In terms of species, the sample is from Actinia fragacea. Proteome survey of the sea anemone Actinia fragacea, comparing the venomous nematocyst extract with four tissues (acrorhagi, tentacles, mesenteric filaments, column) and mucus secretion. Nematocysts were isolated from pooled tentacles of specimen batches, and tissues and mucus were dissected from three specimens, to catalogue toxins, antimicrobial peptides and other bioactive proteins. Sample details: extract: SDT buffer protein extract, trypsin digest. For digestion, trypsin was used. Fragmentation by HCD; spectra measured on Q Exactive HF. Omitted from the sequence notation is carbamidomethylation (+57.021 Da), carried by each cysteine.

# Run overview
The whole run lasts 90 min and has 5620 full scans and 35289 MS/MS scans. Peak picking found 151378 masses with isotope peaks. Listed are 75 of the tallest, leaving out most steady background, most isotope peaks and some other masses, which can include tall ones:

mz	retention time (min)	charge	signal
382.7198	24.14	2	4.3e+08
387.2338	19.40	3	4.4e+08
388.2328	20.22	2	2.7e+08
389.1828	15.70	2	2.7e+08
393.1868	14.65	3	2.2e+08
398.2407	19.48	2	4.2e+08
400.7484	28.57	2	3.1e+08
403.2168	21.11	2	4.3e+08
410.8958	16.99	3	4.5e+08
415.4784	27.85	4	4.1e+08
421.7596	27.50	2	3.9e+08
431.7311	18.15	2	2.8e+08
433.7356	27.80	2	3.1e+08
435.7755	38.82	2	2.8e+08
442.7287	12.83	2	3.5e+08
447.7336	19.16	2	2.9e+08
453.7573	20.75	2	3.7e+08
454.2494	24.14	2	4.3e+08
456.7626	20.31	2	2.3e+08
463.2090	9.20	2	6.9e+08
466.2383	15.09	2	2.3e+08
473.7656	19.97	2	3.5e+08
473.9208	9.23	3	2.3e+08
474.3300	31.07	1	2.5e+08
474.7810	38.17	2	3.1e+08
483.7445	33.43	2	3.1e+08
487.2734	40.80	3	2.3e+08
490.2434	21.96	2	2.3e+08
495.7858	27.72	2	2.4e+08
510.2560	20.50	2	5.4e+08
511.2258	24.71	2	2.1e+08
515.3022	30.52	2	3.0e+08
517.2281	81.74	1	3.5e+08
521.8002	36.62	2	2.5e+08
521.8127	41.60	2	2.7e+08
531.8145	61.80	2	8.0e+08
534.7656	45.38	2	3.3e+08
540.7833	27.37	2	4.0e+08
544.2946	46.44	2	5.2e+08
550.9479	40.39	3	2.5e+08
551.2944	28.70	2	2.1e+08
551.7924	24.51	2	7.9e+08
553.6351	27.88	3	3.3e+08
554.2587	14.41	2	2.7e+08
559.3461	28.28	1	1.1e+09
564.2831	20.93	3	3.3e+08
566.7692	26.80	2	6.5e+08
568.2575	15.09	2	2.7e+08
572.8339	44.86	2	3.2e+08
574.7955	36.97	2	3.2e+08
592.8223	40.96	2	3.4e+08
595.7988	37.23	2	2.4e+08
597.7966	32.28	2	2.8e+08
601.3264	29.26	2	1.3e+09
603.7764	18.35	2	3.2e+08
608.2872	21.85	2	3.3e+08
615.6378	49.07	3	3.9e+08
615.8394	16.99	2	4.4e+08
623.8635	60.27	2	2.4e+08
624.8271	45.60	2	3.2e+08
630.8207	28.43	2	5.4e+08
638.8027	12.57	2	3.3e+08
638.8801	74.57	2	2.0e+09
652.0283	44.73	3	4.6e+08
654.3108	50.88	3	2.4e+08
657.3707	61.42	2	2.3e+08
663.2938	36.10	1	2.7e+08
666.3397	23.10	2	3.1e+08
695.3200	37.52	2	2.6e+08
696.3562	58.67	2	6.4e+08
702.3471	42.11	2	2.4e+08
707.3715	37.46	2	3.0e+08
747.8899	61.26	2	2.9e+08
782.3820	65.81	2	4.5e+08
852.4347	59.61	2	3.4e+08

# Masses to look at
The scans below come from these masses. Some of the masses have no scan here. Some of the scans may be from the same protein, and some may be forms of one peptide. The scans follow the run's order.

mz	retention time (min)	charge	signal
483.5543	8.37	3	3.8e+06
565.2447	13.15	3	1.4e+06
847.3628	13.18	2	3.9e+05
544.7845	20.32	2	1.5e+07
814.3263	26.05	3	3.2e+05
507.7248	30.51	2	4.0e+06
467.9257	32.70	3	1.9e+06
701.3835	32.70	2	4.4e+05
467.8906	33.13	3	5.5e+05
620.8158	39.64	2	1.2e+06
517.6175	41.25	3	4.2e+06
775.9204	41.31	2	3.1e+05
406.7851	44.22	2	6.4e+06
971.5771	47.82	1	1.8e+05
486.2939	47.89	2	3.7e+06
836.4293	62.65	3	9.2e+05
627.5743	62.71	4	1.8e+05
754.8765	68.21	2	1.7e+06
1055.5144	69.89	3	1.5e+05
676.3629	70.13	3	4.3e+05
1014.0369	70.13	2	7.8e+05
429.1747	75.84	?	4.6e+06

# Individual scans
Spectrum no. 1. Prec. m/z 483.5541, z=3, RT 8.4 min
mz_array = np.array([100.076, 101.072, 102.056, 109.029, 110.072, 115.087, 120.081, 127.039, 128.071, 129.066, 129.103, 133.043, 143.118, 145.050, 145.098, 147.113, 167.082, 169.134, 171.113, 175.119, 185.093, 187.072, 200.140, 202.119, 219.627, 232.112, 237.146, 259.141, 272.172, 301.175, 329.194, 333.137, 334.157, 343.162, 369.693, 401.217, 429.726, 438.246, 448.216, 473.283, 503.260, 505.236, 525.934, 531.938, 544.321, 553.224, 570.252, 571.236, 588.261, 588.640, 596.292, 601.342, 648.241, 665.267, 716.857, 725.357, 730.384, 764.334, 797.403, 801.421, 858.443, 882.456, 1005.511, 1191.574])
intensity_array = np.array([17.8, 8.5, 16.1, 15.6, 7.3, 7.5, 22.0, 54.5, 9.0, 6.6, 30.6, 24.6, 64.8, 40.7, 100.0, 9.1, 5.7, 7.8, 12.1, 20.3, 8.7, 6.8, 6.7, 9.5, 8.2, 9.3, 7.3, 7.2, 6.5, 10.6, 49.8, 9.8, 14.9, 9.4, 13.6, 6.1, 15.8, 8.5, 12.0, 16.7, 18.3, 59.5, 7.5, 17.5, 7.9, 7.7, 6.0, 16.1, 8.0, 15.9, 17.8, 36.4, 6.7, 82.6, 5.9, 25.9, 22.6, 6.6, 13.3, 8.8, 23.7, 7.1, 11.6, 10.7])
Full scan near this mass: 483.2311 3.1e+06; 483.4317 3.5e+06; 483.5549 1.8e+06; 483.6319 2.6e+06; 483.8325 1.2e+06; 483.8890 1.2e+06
Fragment matches: 101.07 -> a1+; 102.06 -> imm. E; 133.04 -> imm. C(cam); 175.12 -> y1+; 333.14 -> y6++; 334.16 -> b6-H2O++; 343.16 -> b6++; 448.22 -> y4+; 505.24 -> y5+; 570.25 -> b5-H2O+; 571.24 -> b5-NH3+; 588.26 -> b5+; 648.24 -> y6-NH3+; 665.27 -> y6+; 764.33 -> y7+
Sequence: QDKESPVCGGSER, 99%

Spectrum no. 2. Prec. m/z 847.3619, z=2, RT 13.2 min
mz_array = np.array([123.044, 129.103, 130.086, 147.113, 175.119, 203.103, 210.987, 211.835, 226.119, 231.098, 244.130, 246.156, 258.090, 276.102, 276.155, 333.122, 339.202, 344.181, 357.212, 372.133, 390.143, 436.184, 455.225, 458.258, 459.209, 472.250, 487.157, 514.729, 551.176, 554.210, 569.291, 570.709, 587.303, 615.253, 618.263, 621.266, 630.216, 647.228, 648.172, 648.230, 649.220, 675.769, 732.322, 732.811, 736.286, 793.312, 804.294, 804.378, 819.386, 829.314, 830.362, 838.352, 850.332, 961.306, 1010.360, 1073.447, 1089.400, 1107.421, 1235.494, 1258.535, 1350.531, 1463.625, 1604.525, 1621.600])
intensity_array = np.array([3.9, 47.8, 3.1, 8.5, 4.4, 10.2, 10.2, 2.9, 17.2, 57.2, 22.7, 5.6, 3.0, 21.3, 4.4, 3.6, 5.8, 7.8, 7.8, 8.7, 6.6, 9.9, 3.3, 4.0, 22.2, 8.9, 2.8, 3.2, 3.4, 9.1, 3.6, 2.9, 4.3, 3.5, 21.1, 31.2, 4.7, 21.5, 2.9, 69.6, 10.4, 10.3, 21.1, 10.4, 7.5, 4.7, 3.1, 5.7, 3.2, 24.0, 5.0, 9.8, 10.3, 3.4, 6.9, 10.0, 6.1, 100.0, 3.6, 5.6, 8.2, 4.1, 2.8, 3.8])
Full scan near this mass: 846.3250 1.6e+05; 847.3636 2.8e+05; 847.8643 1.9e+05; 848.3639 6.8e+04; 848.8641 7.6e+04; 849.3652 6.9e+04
Fragment matches: 129.10 -> y1-H2O+; 130.09 -> y1-NH3+; 147.11 -> y1+; 203.10 -> a2+; 231.10 -> b2+; 244.13 -> internal DK; 258.09 -> internal PC; 276.16 -> y2+; 344.18 -> b3+; 357.21 -> internal LDK; 372.13 -> internal PCGG; 436.18 -> y3+; 459.21 -> b4+; 487.16 -> internal PCGGN[+0.9840]; 554.21 -> y10++; 569.29 -> b5-H2O+; 587.30 -> b5+; 618.26 -> y11++; 621.27 -> y5+; 675.77 -> y12++; 732.32 -> y13++; 736.29 -> y6+; 793.31 -> y7+; 838.35 -> prec-H2O++; 850.33 -> y8+; 1010.36 -> y9+; 1073.45 -> b10+; 1089.40 -> y10-H2O+; 1107.42 -> y10+; 1235.49 -> y11+; 1258.54 -> b12+; 1350.53 -> y12+; 1463.63 -> y13+
Sequence: TELDKPCGGN[+0.9840]GQCEK, 99%

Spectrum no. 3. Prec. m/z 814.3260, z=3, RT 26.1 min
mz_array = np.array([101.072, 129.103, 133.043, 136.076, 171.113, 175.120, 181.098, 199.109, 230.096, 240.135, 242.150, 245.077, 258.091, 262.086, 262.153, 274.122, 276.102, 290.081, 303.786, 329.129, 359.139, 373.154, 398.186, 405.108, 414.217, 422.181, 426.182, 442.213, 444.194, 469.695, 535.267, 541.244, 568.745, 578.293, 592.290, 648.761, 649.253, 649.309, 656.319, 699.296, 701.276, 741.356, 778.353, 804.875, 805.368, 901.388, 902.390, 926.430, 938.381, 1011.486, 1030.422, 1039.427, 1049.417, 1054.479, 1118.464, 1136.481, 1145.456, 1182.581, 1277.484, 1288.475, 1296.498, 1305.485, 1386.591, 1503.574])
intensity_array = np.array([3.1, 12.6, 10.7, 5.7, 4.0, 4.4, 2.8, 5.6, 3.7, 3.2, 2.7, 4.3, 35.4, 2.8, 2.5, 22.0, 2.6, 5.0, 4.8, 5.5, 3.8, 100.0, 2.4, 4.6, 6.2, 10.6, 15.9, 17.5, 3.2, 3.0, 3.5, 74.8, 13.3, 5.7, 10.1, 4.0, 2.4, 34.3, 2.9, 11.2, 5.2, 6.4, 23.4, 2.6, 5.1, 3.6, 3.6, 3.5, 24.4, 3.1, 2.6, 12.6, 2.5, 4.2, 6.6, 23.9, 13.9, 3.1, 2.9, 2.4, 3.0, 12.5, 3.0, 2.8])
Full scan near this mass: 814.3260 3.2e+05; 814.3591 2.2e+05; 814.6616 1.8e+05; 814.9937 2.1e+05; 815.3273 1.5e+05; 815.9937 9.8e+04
Fragment matches: 101.07 -> imm. Q; 133.04 -> imm. C(cam); 136.08 -> imm. Y; 175.12 -> y1+; 262.15 -> y2+; 359.14 -> internal CPT; 405.11 -> internal CED; 422.18 -> y3+; 469.70 -> y8++; 535.27 -> y4+; 568.75 -> y10++; 578.29 -> b5+; 592.29 -> y5+; 648.76 -> y11++; 649.31 -> y6+; 741.36 -> b6+; 778.35 -> y7+; 901.39 -> b7+; 902.39 -> b7+ iso1; 938.38 -> y8+; 1030.42 -> b8+; 1039.43 -> y9+; 1118.46 -> y10-H2O+; 1136.48 -> y10+; 1145.46 -> b9+; 1277.48 -> a10+; 1305.49 -> b10+; 1503.57 -> b12+
Sequence: KYTGQYCEDCPTCEGGICSR, 99%

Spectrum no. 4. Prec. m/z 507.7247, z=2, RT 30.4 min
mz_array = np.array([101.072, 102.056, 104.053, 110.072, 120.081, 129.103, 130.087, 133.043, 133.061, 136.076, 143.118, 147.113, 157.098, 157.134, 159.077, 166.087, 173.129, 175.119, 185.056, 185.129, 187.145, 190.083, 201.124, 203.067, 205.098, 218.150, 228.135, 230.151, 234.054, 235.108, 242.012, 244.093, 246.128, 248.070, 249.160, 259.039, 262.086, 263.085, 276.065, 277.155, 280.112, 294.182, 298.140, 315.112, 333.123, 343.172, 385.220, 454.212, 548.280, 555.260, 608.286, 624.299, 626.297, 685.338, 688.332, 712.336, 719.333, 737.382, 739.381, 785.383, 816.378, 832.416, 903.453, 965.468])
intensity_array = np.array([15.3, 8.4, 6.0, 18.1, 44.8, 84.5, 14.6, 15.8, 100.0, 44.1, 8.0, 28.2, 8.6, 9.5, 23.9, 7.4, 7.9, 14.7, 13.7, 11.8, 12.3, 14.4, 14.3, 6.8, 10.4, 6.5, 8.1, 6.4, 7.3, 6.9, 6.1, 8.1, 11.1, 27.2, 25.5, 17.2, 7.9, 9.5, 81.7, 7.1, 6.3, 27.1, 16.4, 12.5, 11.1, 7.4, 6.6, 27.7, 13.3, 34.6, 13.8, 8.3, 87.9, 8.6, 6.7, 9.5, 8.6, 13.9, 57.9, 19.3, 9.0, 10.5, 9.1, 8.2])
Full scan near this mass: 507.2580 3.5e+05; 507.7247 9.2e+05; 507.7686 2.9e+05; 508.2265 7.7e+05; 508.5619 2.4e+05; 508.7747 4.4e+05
Fragment matches: 120.08 -> imm. F; 133.04 -> imm. C(cam); 166.09 -> y1+; 248.07 -> a2+; 276.07 -> b2+; 277.16 -> y2-NH3+; 294.18 -> y2+; 315.11 -> internal ACT-H2O; 333.12 -> internal ACT; 555.26 -> y4+; 608.29 -> y5-H2O+; 626.30 -> y5+; 739.38 -> y6+
Sequence: DCIACTKF, 98%

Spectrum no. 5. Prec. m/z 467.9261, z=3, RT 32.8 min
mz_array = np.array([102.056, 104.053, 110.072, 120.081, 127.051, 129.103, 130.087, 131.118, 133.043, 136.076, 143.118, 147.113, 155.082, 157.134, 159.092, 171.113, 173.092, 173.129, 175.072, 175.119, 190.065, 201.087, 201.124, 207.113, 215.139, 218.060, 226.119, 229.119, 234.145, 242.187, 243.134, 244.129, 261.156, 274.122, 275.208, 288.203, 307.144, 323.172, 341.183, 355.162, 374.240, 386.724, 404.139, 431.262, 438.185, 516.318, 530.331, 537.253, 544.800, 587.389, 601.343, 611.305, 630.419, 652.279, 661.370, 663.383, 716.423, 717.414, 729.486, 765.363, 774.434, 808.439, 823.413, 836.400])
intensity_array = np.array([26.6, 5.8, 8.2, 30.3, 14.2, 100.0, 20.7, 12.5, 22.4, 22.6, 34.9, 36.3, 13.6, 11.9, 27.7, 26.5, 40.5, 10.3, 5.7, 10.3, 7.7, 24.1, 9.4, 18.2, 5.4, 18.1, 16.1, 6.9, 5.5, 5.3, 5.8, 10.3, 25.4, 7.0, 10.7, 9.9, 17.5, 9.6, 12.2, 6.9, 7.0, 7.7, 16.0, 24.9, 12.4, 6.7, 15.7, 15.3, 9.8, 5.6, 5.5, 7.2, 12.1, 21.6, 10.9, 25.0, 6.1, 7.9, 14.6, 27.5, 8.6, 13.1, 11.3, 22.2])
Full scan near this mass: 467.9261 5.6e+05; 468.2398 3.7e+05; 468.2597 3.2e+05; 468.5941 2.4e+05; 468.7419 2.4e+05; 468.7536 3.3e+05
Fragment matches: 102.06 -> imm. E; 129.10 -> y1-H2O+; 130.09 -> y1-NH3+; 147.11 -> y1+; 173.09 -> a2+; 201.09 -> b2+; 275.21 -> y2+; 601.34 -> y11++; 630.42 -> y5+; 729.49 -> y6+
Sequence: AEDSGNVVELIKK, 85%

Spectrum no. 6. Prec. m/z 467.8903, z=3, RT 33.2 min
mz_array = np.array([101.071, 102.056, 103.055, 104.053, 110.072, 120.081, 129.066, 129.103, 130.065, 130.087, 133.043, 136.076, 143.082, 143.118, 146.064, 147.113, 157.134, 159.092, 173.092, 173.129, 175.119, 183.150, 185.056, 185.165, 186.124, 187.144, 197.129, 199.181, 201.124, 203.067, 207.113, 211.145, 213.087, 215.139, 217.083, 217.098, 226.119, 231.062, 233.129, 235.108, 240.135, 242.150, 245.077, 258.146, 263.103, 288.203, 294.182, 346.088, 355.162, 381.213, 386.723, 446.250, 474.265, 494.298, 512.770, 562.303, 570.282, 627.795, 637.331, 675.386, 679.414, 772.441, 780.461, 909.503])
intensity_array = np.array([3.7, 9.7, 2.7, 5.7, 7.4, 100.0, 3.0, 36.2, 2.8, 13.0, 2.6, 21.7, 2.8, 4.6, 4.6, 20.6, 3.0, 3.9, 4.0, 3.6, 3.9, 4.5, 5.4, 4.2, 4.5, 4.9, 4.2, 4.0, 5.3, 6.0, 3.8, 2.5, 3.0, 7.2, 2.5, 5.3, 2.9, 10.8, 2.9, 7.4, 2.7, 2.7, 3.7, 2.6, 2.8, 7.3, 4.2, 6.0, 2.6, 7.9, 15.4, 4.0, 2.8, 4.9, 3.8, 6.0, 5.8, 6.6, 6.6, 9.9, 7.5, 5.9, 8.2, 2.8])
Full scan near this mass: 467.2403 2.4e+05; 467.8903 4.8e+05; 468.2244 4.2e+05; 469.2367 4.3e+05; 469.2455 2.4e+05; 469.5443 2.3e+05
Fragment matches: 102.06 -> imm. E; 120.08 -> imm. F; 129.10 -> y1-H2O+; 130.09 -> y1-NH3+; 147.11 -> y1+; 173.13 -> internal IS-CO; 186.12 -> internal GK; 201.12 -> internal IS; 203.07 -> internal DD-CO; 217.08 -> internal DE-CO; 231.06 -> internal DD; 235.11 -> a2+; 245.08 -> internal DE; 263.10 -> b2+; 294.18 -> y2+; 346.09 -> internal DDD; 381.21 -> y3+; 446.25 -> y8-H2O++; 494.30 -> y4+; 512.77 -> y9++; 570.28 -> y10++; 627.80 -> y11++; 679.41 -> y6+; 780.46 -> y7+; 909.50 -> y8+
Sequence: FDDDETGKISFK, 99%

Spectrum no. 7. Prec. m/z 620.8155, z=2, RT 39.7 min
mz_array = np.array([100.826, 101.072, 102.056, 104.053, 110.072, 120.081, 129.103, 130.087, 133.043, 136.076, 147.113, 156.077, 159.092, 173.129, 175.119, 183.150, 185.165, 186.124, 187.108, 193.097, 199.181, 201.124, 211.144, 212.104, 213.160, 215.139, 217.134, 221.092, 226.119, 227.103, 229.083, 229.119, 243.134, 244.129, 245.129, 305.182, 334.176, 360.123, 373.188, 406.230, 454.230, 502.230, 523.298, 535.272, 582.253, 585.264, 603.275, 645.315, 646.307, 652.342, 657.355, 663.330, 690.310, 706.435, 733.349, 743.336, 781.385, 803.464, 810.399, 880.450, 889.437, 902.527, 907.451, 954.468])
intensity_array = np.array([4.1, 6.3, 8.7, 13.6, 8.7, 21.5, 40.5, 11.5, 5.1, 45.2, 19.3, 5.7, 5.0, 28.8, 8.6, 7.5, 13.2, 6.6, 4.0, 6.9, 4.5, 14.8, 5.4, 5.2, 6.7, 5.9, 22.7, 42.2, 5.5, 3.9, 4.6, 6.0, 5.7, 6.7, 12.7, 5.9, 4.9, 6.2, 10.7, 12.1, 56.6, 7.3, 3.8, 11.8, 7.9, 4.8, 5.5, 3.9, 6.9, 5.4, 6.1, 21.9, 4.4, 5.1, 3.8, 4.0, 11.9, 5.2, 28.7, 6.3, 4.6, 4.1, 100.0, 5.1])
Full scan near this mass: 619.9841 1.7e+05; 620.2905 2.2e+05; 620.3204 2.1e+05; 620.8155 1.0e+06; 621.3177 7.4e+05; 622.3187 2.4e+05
Fragment matches: 101.07 -> imm. Q; 102.06 -> imm. E; 120.08 -> imm. F; 129.10 -> y1-H2O+; 130.09 -> y1-NH3+; 136.08 -> imm. Y; 147.11 -> y1+; 183.15 -> internal IP-CO; 193.10 -> a2+; 201.12 -> y2-NH3+; 211.14 -> internal IP; 217.13 -> internal PF-CO; 221.09 -> b2+; 245.13 -> internal PF; 305.18 -> y3+; 334.18 -> b3+; 373.19 -> internal PFQ; 406.23 -> y4+; 454.23 -> y8++; 502.23 -> internal PFQE; 535.27 -> y5+; 603.28 -> internal PFQET; 645.32 -> y6-H2O+; 646.31 -> y6-NH3+; 663.33 -> y6+; 690.31 -> internal PFQETS; 810.40 -> y7+; 889.44 -> y8-H2O+; 907.45 -> y8+
Sequence: YGIPFQETSAK, 99%

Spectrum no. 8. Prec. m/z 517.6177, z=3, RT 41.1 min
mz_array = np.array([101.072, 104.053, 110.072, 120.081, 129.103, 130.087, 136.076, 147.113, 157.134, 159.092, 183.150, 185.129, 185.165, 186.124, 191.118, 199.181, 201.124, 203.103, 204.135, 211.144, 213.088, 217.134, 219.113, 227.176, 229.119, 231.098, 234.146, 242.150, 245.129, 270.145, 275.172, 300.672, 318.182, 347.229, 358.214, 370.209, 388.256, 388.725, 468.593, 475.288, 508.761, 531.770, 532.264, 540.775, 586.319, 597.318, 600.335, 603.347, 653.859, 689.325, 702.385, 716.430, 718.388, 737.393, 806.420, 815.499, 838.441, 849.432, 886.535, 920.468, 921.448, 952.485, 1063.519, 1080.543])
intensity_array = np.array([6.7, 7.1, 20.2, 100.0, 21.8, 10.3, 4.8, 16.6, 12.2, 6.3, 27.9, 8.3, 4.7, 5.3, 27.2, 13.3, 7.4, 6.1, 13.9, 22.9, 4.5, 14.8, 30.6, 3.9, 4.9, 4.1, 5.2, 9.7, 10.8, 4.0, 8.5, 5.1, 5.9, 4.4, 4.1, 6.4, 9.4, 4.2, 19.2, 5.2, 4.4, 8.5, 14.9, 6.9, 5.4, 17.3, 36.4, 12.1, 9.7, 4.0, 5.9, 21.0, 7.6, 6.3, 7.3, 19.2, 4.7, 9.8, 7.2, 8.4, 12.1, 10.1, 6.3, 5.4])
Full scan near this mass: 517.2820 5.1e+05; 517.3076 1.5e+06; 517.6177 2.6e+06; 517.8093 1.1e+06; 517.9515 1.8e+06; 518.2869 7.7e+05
Fragment matches: 101.07 -> imm. Q; 110.07 -> imm. H; 120.08 -> imm. F; 129.10 -> y1-H2O+; 130.09 -> y1-NH3+; 147.11 -> y1+; 157.13 -> internal LA-CO; 183.15 -> internal PL-CO; 185.13 -> internal LA; 186.12 -> y2-H2O+; 199.18 -> internal LI-CO; 201.12 -> internal DL-CO; 204.14 -> y2+; 211.14 -> internal PL; 213.09 -> internal PD; 217.13 -> a2+; 227.18 -> internal LI; 229.12 -> internal DL; 242.15 -> internal IQ; 245.13 -> b2+; 275.17 -> y3+; 300.67 -> y6++; 358.21 -> b3+; 388.26 -> y4+; 468.59 -> y13+++; 531.77 -> y10-H2O++; 532.26 -> y10-NH3++; 540.78 -> y10++; 597.32 -> y11++; 600.34 -> y6+; 653.86 -> y12++; 702.39 -> y13++; 737.39 -> y7+; 838.44 -> y8+; 952.49 -> y9+; 1063.52 -> y10-NH3+; 1080.54 -> y10+
Sequence: FPLIQNTHPDLAGK, 99%

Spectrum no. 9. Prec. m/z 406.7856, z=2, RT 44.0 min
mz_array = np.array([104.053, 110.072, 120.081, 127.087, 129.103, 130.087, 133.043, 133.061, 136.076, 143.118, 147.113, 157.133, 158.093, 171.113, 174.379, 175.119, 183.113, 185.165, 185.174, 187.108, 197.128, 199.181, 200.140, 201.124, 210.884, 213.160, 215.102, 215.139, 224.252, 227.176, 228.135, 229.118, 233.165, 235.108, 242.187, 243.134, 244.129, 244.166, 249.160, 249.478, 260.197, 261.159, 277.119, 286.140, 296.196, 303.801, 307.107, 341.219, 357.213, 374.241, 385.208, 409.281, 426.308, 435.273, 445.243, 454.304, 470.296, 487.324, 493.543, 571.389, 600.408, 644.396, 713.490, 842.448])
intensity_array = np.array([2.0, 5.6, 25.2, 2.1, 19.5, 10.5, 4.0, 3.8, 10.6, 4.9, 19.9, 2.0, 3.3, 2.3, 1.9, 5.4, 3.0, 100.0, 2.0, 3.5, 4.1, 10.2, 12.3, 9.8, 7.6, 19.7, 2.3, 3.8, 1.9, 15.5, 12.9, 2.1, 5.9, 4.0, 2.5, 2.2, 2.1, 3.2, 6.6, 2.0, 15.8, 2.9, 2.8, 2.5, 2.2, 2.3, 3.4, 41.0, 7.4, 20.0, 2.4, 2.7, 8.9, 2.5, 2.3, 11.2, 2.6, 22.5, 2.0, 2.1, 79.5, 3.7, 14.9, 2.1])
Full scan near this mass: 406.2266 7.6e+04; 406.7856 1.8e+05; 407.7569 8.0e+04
Fragment matches: 129.10 -> y1-H2O+; 130.09 -> y1-NH3+; 147.11 -> y1+; 185.17 -> a2+; 199.18 -> internal IL-CO; 200.14 -> internal LN-CO; 213.16 -> b2+; 227.18 -> internal IL; 228.14 -> internal LN; 242.19 -> y2-H2O+; 244.17 -> y4++; 260.20 -> y2+; 341.22 -> internal LLN; 357.21 -> y3-NH3+; 374.24 -> y3+; 454.30 -> internal ILLN; 470.30 -> y4-NH3+; 487.32 -> y4+; 600.41 -> y5+; 713.49 -> y6+
Sequence: VILLNIK, 45% or VLILNIK, 45%
The I/L forms fit the peaks equally well.

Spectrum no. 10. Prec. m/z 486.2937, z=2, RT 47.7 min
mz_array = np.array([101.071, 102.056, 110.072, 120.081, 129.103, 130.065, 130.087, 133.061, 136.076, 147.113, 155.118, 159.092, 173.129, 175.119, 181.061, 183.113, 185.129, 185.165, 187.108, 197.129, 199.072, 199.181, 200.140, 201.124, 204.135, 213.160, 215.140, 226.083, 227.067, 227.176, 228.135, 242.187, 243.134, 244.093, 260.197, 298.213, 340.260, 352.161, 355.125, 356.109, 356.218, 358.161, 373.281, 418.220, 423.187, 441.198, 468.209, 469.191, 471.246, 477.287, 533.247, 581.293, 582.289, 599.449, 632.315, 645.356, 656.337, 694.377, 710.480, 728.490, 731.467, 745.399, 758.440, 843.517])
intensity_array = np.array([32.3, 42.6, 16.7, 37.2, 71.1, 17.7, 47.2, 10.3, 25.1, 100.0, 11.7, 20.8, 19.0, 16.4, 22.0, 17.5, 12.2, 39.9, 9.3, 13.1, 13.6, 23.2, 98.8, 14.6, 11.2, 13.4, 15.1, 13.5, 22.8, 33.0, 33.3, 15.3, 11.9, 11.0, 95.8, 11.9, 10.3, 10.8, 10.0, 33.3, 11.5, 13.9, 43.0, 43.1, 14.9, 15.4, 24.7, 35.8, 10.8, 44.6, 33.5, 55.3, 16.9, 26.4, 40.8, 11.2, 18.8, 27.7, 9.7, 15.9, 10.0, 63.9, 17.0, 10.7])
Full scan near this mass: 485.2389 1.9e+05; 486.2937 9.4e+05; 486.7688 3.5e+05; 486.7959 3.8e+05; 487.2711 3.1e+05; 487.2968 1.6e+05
Fragment matches: 101.07 -> a2+; 102.06 -> imm. E; 129.10 -> y1-H2O+; 130.09 -> y1-NH3+; 147.11 -> y1+; 226.08 -> b3-H2O+; 242.19 -> y2-H2O+; 244.09 -> b3+; 260.20 -> y2+; 340.26 -> internal IIL; 355.13 -> b4-H2O+; 356.22 -> internal EII; 358.16 -> internal DEI; 373.28 -> y3+; 468.21 -> b5-H2O+; 471.25 -> internal DEII; 477.29 -> prec-H2O++; 581.29 -> b6-H2O+; 599.45 -> y5+; 694.38 -> b7-H2O+; 710.48 -> y6-H2O+; 728.49 -> y6+; 843.52 -> y7+
Sequence: AGDEIILLK, 95%

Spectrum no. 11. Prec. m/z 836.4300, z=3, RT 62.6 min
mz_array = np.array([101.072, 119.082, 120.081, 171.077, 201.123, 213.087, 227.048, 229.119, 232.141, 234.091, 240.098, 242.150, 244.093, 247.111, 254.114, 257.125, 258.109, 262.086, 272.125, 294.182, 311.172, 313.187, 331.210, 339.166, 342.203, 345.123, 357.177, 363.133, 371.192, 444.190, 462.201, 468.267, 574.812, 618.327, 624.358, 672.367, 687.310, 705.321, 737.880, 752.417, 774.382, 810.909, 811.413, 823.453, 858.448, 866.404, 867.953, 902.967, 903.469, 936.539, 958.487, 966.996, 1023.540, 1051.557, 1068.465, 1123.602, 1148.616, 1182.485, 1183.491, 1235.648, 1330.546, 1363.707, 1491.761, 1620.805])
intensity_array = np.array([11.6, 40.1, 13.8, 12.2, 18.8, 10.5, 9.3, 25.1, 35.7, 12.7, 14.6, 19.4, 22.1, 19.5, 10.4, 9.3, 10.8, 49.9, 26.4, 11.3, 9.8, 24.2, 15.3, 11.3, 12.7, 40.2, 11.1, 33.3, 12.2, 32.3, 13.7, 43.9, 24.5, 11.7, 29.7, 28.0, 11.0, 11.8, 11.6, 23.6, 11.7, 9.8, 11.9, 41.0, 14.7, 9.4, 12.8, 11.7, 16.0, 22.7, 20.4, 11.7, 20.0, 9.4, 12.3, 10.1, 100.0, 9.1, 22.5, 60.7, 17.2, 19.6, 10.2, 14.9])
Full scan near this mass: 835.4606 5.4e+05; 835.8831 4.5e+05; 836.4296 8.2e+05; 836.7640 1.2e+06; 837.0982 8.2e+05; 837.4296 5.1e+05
Fragment matches: 101.07 -> imm. Q; 201.12 -> internal TV; 213.09 -> internal PD; 229.12 -> internal DI; 232.14 -> y2+; 234.09 -> a2+; 240.10 -> internal EQ-H2O; 242.15 -> internal LQ; 257.13 -> internal QQ; 258.11 -> internal EQ; 262.09 -> b2+; 313.19 -> internal LQA; 331.21 -> y3+; 345.12 -> b3-H2O+; 363.13 -> b3+; 371.19 -> internal IEQ; 444.19 -> b4-H2O+; 462.20 -> b4+; 468.27 -> y4+; 574.81 -> y11++; 618.33 -> y12++; 624.36 -> y6+; 737.88 -> y14-NH3++; 752.42 -> y7+; 774.38 -> b7+; 810.91 -> y15++; 811.41 -> y15++ iso1; 823.45 -> y8+; 858.45 -> y16-H2O++; 902.97 -> y17++; 903.47 -> y17++ iso1; 936.54 -> y9+; 958.49 -> y18-NH3++; 967.00 -> y18++; 1023.54 -> y19++; 1051.56 -> y10+; 1123.60 -> y21++; 1148.62 -> y11+; 1235.65 -> y12+; 1363.71 -> y13+; 1491.76 -> y14+; 1620.81 -> y15+
Sequence: TCTVLQAIEQQSPDIAQGVHVGR, 99%

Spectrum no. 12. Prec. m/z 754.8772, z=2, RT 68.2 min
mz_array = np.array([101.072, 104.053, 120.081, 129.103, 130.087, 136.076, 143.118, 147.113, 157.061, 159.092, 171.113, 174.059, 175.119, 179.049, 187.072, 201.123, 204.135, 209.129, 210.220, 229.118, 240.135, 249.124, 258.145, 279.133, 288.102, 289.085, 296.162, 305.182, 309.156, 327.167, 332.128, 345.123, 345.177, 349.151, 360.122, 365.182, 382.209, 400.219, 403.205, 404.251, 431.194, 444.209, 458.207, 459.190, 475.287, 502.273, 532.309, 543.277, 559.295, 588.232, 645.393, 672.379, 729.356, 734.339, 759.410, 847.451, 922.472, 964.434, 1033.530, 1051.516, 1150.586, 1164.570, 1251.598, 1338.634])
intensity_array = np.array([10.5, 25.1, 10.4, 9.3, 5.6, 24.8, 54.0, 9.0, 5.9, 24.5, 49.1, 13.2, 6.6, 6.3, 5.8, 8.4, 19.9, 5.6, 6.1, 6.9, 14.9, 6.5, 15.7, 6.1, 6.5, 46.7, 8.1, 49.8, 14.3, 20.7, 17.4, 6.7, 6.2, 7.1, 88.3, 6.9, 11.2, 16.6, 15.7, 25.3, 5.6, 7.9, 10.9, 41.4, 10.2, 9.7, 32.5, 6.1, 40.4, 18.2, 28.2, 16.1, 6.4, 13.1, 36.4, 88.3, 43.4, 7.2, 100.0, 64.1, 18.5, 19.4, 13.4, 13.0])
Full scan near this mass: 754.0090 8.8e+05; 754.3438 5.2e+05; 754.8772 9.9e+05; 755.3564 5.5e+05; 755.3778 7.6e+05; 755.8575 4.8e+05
Fragment matches: 104.05 -> imm. M; 129.10 -> y1-H2O+; 130.09 -> y1-NH3+; 143.12 -> a2+; 147.11 -> y1+; 159.09 -> imm. W; 171.11 -> b2+; 201.12 -> internal LS; 204.14 -> y2+; 229.12 -> internal DL; 240.14 -> b3-H2O+; 258.15 -> b3+; 305.18 -> y3+; 327.17 -> b4-H2O+; 345.18 -> b4+; 404.25 -> y4+; 458.21 -> b5-H2O+; 475.29 -> y5+; 532.31 -> y6+; 645.39 -> y7+; 847.45 -> y9+; 1033.53 -> y10+; 1164.57 -> y11+; 1251.60 -> y12+; 1338.63 -> y13+
Sequence: GLSSMWSDLGAVTGK, 99%

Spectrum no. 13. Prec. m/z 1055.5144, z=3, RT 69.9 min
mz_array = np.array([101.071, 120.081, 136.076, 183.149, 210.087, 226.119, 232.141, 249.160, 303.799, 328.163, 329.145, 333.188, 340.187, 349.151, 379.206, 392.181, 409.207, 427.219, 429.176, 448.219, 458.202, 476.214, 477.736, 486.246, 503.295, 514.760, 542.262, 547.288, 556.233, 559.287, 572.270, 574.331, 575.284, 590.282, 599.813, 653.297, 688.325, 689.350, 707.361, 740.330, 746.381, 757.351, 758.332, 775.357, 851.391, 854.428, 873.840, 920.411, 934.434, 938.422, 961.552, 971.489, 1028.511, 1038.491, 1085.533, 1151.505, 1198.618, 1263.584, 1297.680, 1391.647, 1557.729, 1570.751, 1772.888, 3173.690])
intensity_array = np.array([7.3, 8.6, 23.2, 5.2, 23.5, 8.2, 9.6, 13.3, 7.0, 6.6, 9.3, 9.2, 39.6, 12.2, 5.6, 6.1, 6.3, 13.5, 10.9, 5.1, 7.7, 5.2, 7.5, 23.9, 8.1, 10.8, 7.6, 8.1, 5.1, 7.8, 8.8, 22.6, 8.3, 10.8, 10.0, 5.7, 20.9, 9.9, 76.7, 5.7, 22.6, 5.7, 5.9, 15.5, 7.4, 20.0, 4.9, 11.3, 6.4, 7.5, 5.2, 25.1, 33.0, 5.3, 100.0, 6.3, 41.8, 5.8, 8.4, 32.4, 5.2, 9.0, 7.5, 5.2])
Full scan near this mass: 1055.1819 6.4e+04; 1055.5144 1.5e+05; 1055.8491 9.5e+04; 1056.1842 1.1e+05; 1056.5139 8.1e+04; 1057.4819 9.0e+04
Fragment matches: 101.07 -> imm. Q; 120.08 -> imm. F; 136.08 -> imm. Y; 226.12 -> internal QP; 232.14 -> y2+; 249.16 -> a2+; 329.15 -> internal PSGS; 333.19 -> y3+; 379.21 -> internal HLQ; 392.18 -> b3+; 476.21 -> internal PSGSF; 477.74 -> y10-NH3++; 486.25 -> y10++; 503.30 -> y5+; 514.76 -> y11++; 574.33 -> y6+; 575.28 -> internal PSGSFV; 599.81 -> y13++; 746.38 -> y8+; 851.39 -> b15-H2O++; 971.49 -> y10+; 1028.51 -> y11+; 1085.53 -> y12+; 1198.62 -> y13+; 1263.58 -> b10+; 1297.68 -> y14+; 1391.65 -> b11+; 1557.73 -> b13-H2O+; 1772.89 -> y19+
Sequence: YLDEDTIYHLQPSGSFVIGGPQGDAGLTGR at M+1, 90%

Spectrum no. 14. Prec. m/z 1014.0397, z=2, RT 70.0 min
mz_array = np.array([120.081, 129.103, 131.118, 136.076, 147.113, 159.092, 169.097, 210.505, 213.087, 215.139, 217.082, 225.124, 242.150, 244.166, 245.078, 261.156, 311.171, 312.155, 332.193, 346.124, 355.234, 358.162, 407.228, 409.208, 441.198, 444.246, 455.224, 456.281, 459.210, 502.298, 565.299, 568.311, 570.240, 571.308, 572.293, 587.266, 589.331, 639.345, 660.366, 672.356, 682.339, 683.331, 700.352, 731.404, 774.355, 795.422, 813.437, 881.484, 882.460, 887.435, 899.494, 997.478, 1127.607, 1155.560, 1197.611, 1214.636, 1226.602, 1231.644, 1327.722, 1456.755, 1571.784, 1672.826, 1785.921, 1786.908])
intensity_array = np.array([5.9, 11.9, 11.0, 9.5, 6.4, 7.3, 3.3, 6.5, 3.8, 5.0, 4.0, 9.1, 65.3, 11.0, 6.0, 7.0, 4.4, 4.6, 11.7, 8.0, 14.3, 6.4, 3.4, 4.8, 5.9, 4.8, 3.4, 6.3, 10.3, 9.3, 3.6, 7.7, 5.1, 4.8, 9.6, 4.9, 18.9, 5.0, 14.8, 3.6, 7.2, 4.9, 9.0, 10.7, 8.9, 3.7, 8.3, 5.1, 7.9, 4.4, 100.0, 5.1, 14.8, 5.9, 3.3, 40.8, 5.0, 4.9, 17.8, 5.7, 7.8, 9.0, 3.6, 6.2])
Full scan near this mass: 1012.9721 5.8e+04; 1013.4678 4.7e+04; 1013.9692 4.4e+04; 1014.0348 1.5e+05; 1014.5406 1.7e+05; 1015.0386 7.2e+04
Fragment matches: 129.10 -> y1-H2O+; 147.11 -> y1+; 169.10 -> internal PA; 215.14 -> internal LT; 217.08 -> internal TD; 225.12 -> b2-NH3+; 242.15 -> b2+; 245.08 -> internal DE; 261.16 -> y2+; 311.17 -> internal PAAA; 332.19 -> y3+; 346.12 -> internal TDE; 355.23 -> b3+; 358.16 -> internal DEL; 455.22 -> internal PAAASG; 456.28 -> b4+; 459.21 -> internal LTDE; 502.30 -> y5+; 571.31 -> b5+; 589.33 -> y6+; 660.37 -> y7+; 672.36 -> a6+; 682.34 -> b6-H2O+; 683.33 -> b6-NH3+; 700.35 -> b6+; 731.40 -> y8+; 795.42 -> b7-H2O+; 813.44 -> b7+; 881.48 -> y10-H2O+; 882.46 -> b8-H2O+; 899.49 -> y10+; 997.48 -> b9-H2O+; 1127.61 -> y12+; 1197.61 -> y13-NH3+; 1214.64 -> y13+; 1327.72 -> y14+; 1456.76 -> y15+; 1571.78 -> y16+; 1672.83 -> y17+; 1785.92 -> y18+
Sequence: LQLTDELSDIPAAASGIANK, 99%

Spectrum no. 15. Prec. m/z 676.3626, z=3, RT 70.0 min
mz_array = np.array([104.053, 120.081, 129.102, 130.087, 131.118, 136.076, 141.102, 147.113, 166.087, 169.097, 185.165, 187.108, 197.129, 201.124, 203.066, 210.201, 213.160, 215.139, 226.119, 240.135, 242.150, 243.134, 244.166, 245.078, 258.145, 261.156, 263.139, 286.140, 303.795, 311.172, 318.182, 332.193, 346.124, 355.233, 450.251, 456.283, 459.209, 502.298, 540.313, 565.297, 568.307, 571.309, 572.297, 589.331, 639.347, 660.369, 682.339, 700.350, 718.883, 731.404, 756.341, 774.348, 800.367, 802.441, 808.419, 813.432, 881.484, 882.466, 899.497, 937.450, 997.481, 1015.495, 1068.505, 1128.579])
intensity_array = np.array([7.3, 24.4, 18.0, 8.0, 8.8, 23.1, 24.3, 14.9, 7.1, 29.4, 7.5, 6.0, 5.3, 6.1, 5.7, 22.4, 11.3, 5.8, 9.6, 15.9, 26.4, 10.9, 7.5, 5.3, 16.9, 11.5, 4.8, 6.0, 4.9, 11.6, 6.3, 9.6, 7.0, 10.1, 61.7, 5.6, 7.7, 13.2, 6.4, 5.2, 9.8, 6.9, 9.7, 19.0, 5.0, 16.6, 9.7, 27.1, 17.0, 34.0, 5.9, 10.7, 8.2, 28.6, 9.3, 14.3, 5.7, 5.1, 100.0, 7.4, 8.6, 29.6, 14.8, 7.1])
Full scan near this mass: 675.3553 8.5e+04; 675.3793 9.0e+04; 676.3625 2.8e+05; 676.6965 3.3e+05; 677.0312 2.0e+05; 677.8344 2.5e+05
Same neutral mass as scan 14, at another charge and at about the same time. Recurring here: that scan's y1+, y2+, y3+, y5+, y6+, y7+, y8+ and y10+.
Fragment matches: 129.10 -> y1-H2O+; 130.09 -> y1-NH3+; 141.10 -> internal PA-CO; 147.11 -> y1+; 169.10 -> internal PA; 197.13 -> internal LT-H2O; 201.12 -> internal LS; 203.07 -> internal SD; 215.14 -> internal LT; 240.14 -> internal PAA; 242.15 -> b2+; 243.13 -> internal EL; 245.08 -> internal DE; 258.15 -> internal SGI; 261.16 -> y2+; 311.17 -> internal PAAA; 332.19 -> y3+; 346.12 -> internal TDE; 355.23 -> b3+; 450.25 -> y10++; 456.28 -> b4+; 459.21 -> internal LTDE; 502.30 -> y5+; 571.31 -> b5+; 572.30 -> y6-NH3+; 589.33 -> y6+; 660.37 -> y7+; 682.34 -> b6-H2O+; 700.35 -> b6+; 731.40 -> y8+; 802.44 -> y9+; 813.43 -> b7+; 881.48 -> y10-H2O+; 882.47 -> b8-H2O+; 899.50 -> y10+; 997.48 -> b9-H2O+; 1015.50 -> b9+; 1128.58 -> b10+
Sequence: LQLTDELSDIPAAASGIANK, 99%

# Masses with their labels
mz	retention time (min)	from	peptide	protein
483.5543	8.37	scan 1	QDKESPVCGGSER	Integrin beta (A0A6P8I3A9)
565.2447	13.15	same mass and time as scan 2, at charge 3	TELDKPCGGN[+0.9840]GQCEK	Integrin beta (A0A6P8I3A9)
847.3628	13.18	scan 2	TELDKPCGGN[+0.9840]GQCEK	Integrin beta (A0A6P8I3A9)
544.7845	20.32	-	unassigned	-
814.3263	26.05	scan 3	KYTGQYCEDCPTCEGGICSR	Integrin beta (A0A6P8I3A9)
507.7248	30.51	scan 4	DCIACTKF	Integrin beta (A0A6P8I3A9)
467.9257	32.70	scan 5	AEDSGNVVELIKK	Integrin beta (A0A6P8I3A9)
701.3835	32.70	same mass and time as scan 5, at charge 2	AEDSGNVVELIKK	Integrin beta (A0A6P8I3A9)
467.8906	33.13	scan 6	FDDDETGKISFK	Caltractin (A0A6P8HEV8)
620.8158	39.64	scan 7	YGIPFQETSAK	small monomeric GTPase (A0A6P8GX05)
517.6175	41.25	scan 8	FPLIQNTHPDLAGK	Polyadenylate-binding protein (A0A6P8H2S9)
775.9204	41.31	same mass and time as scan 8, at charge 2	FPLIQNTHPDLAGK	Polyadenylate-binding protein (A0A6P8H2S9)
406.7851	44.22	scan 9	VILLNIK (I or L uncertain)	Uncharacterized protein LOC116287747 (A0A6P8H1M2)
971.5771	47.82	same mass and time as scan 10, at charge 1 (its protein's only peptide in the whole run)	AGDEIILLK	SH3 domain-containing protein 19-like (A0A6P8HR69) (rests on one peptide)
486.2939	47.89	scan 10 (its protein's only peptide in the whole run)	AGDEIILLK	SH3 domain-containing protein 19-like (A0A6P8HR69) (rests on one peptide)
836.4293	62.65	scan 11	TCTVLQAIEQQSPDIAQGVHVGR	S-adenosylmethionine synthase (A0A6P8IT12)
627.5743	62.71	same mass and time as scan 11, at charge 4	TCTVLQAIEQQSPDIAQGVHVGR	S-adenosylmethionine synthase (A0A6P8IT12)
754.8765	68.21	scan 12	GLSSMWSDLGAVTGK	Integrin beta (A0A6P8I3A9)
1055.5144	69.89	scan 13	YLDEDTIYHLQPSGSFVIGGPQGDAGLTGR at M+1	S-adenosylmethionine synthase (A0A6P8IT12)
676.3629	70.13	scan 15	LQLTDELSDIPAAASGIANK	Charged multivesicular body protein 2a-like (A0A6P8I1Q4)
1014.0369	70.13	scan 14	LQLTDELSDIPAAASGIANK	Charged multivesicular body protein 2a-like (A0A6P8I1Q4)
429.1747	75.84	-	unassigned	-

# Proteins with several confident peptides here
- Scans 1, 2, 3, 4, 5 and 12: 6 peptides of Integrin beta (LOC116295643, A0A6P8I3A9, Actinia tenebrosa). These scans cover residues 179-193, 327-341, 343-355, 585-597, 610-629 and 632-639 of its 784 residues.
- Scans 11 and 13: 2 peptides of S-adenosylmethionine synthase (LOC116303935, A0A6P8IT12, Actinia tenebrosa). These scans cover residues 116-138 and 248-277 of its 426 residues.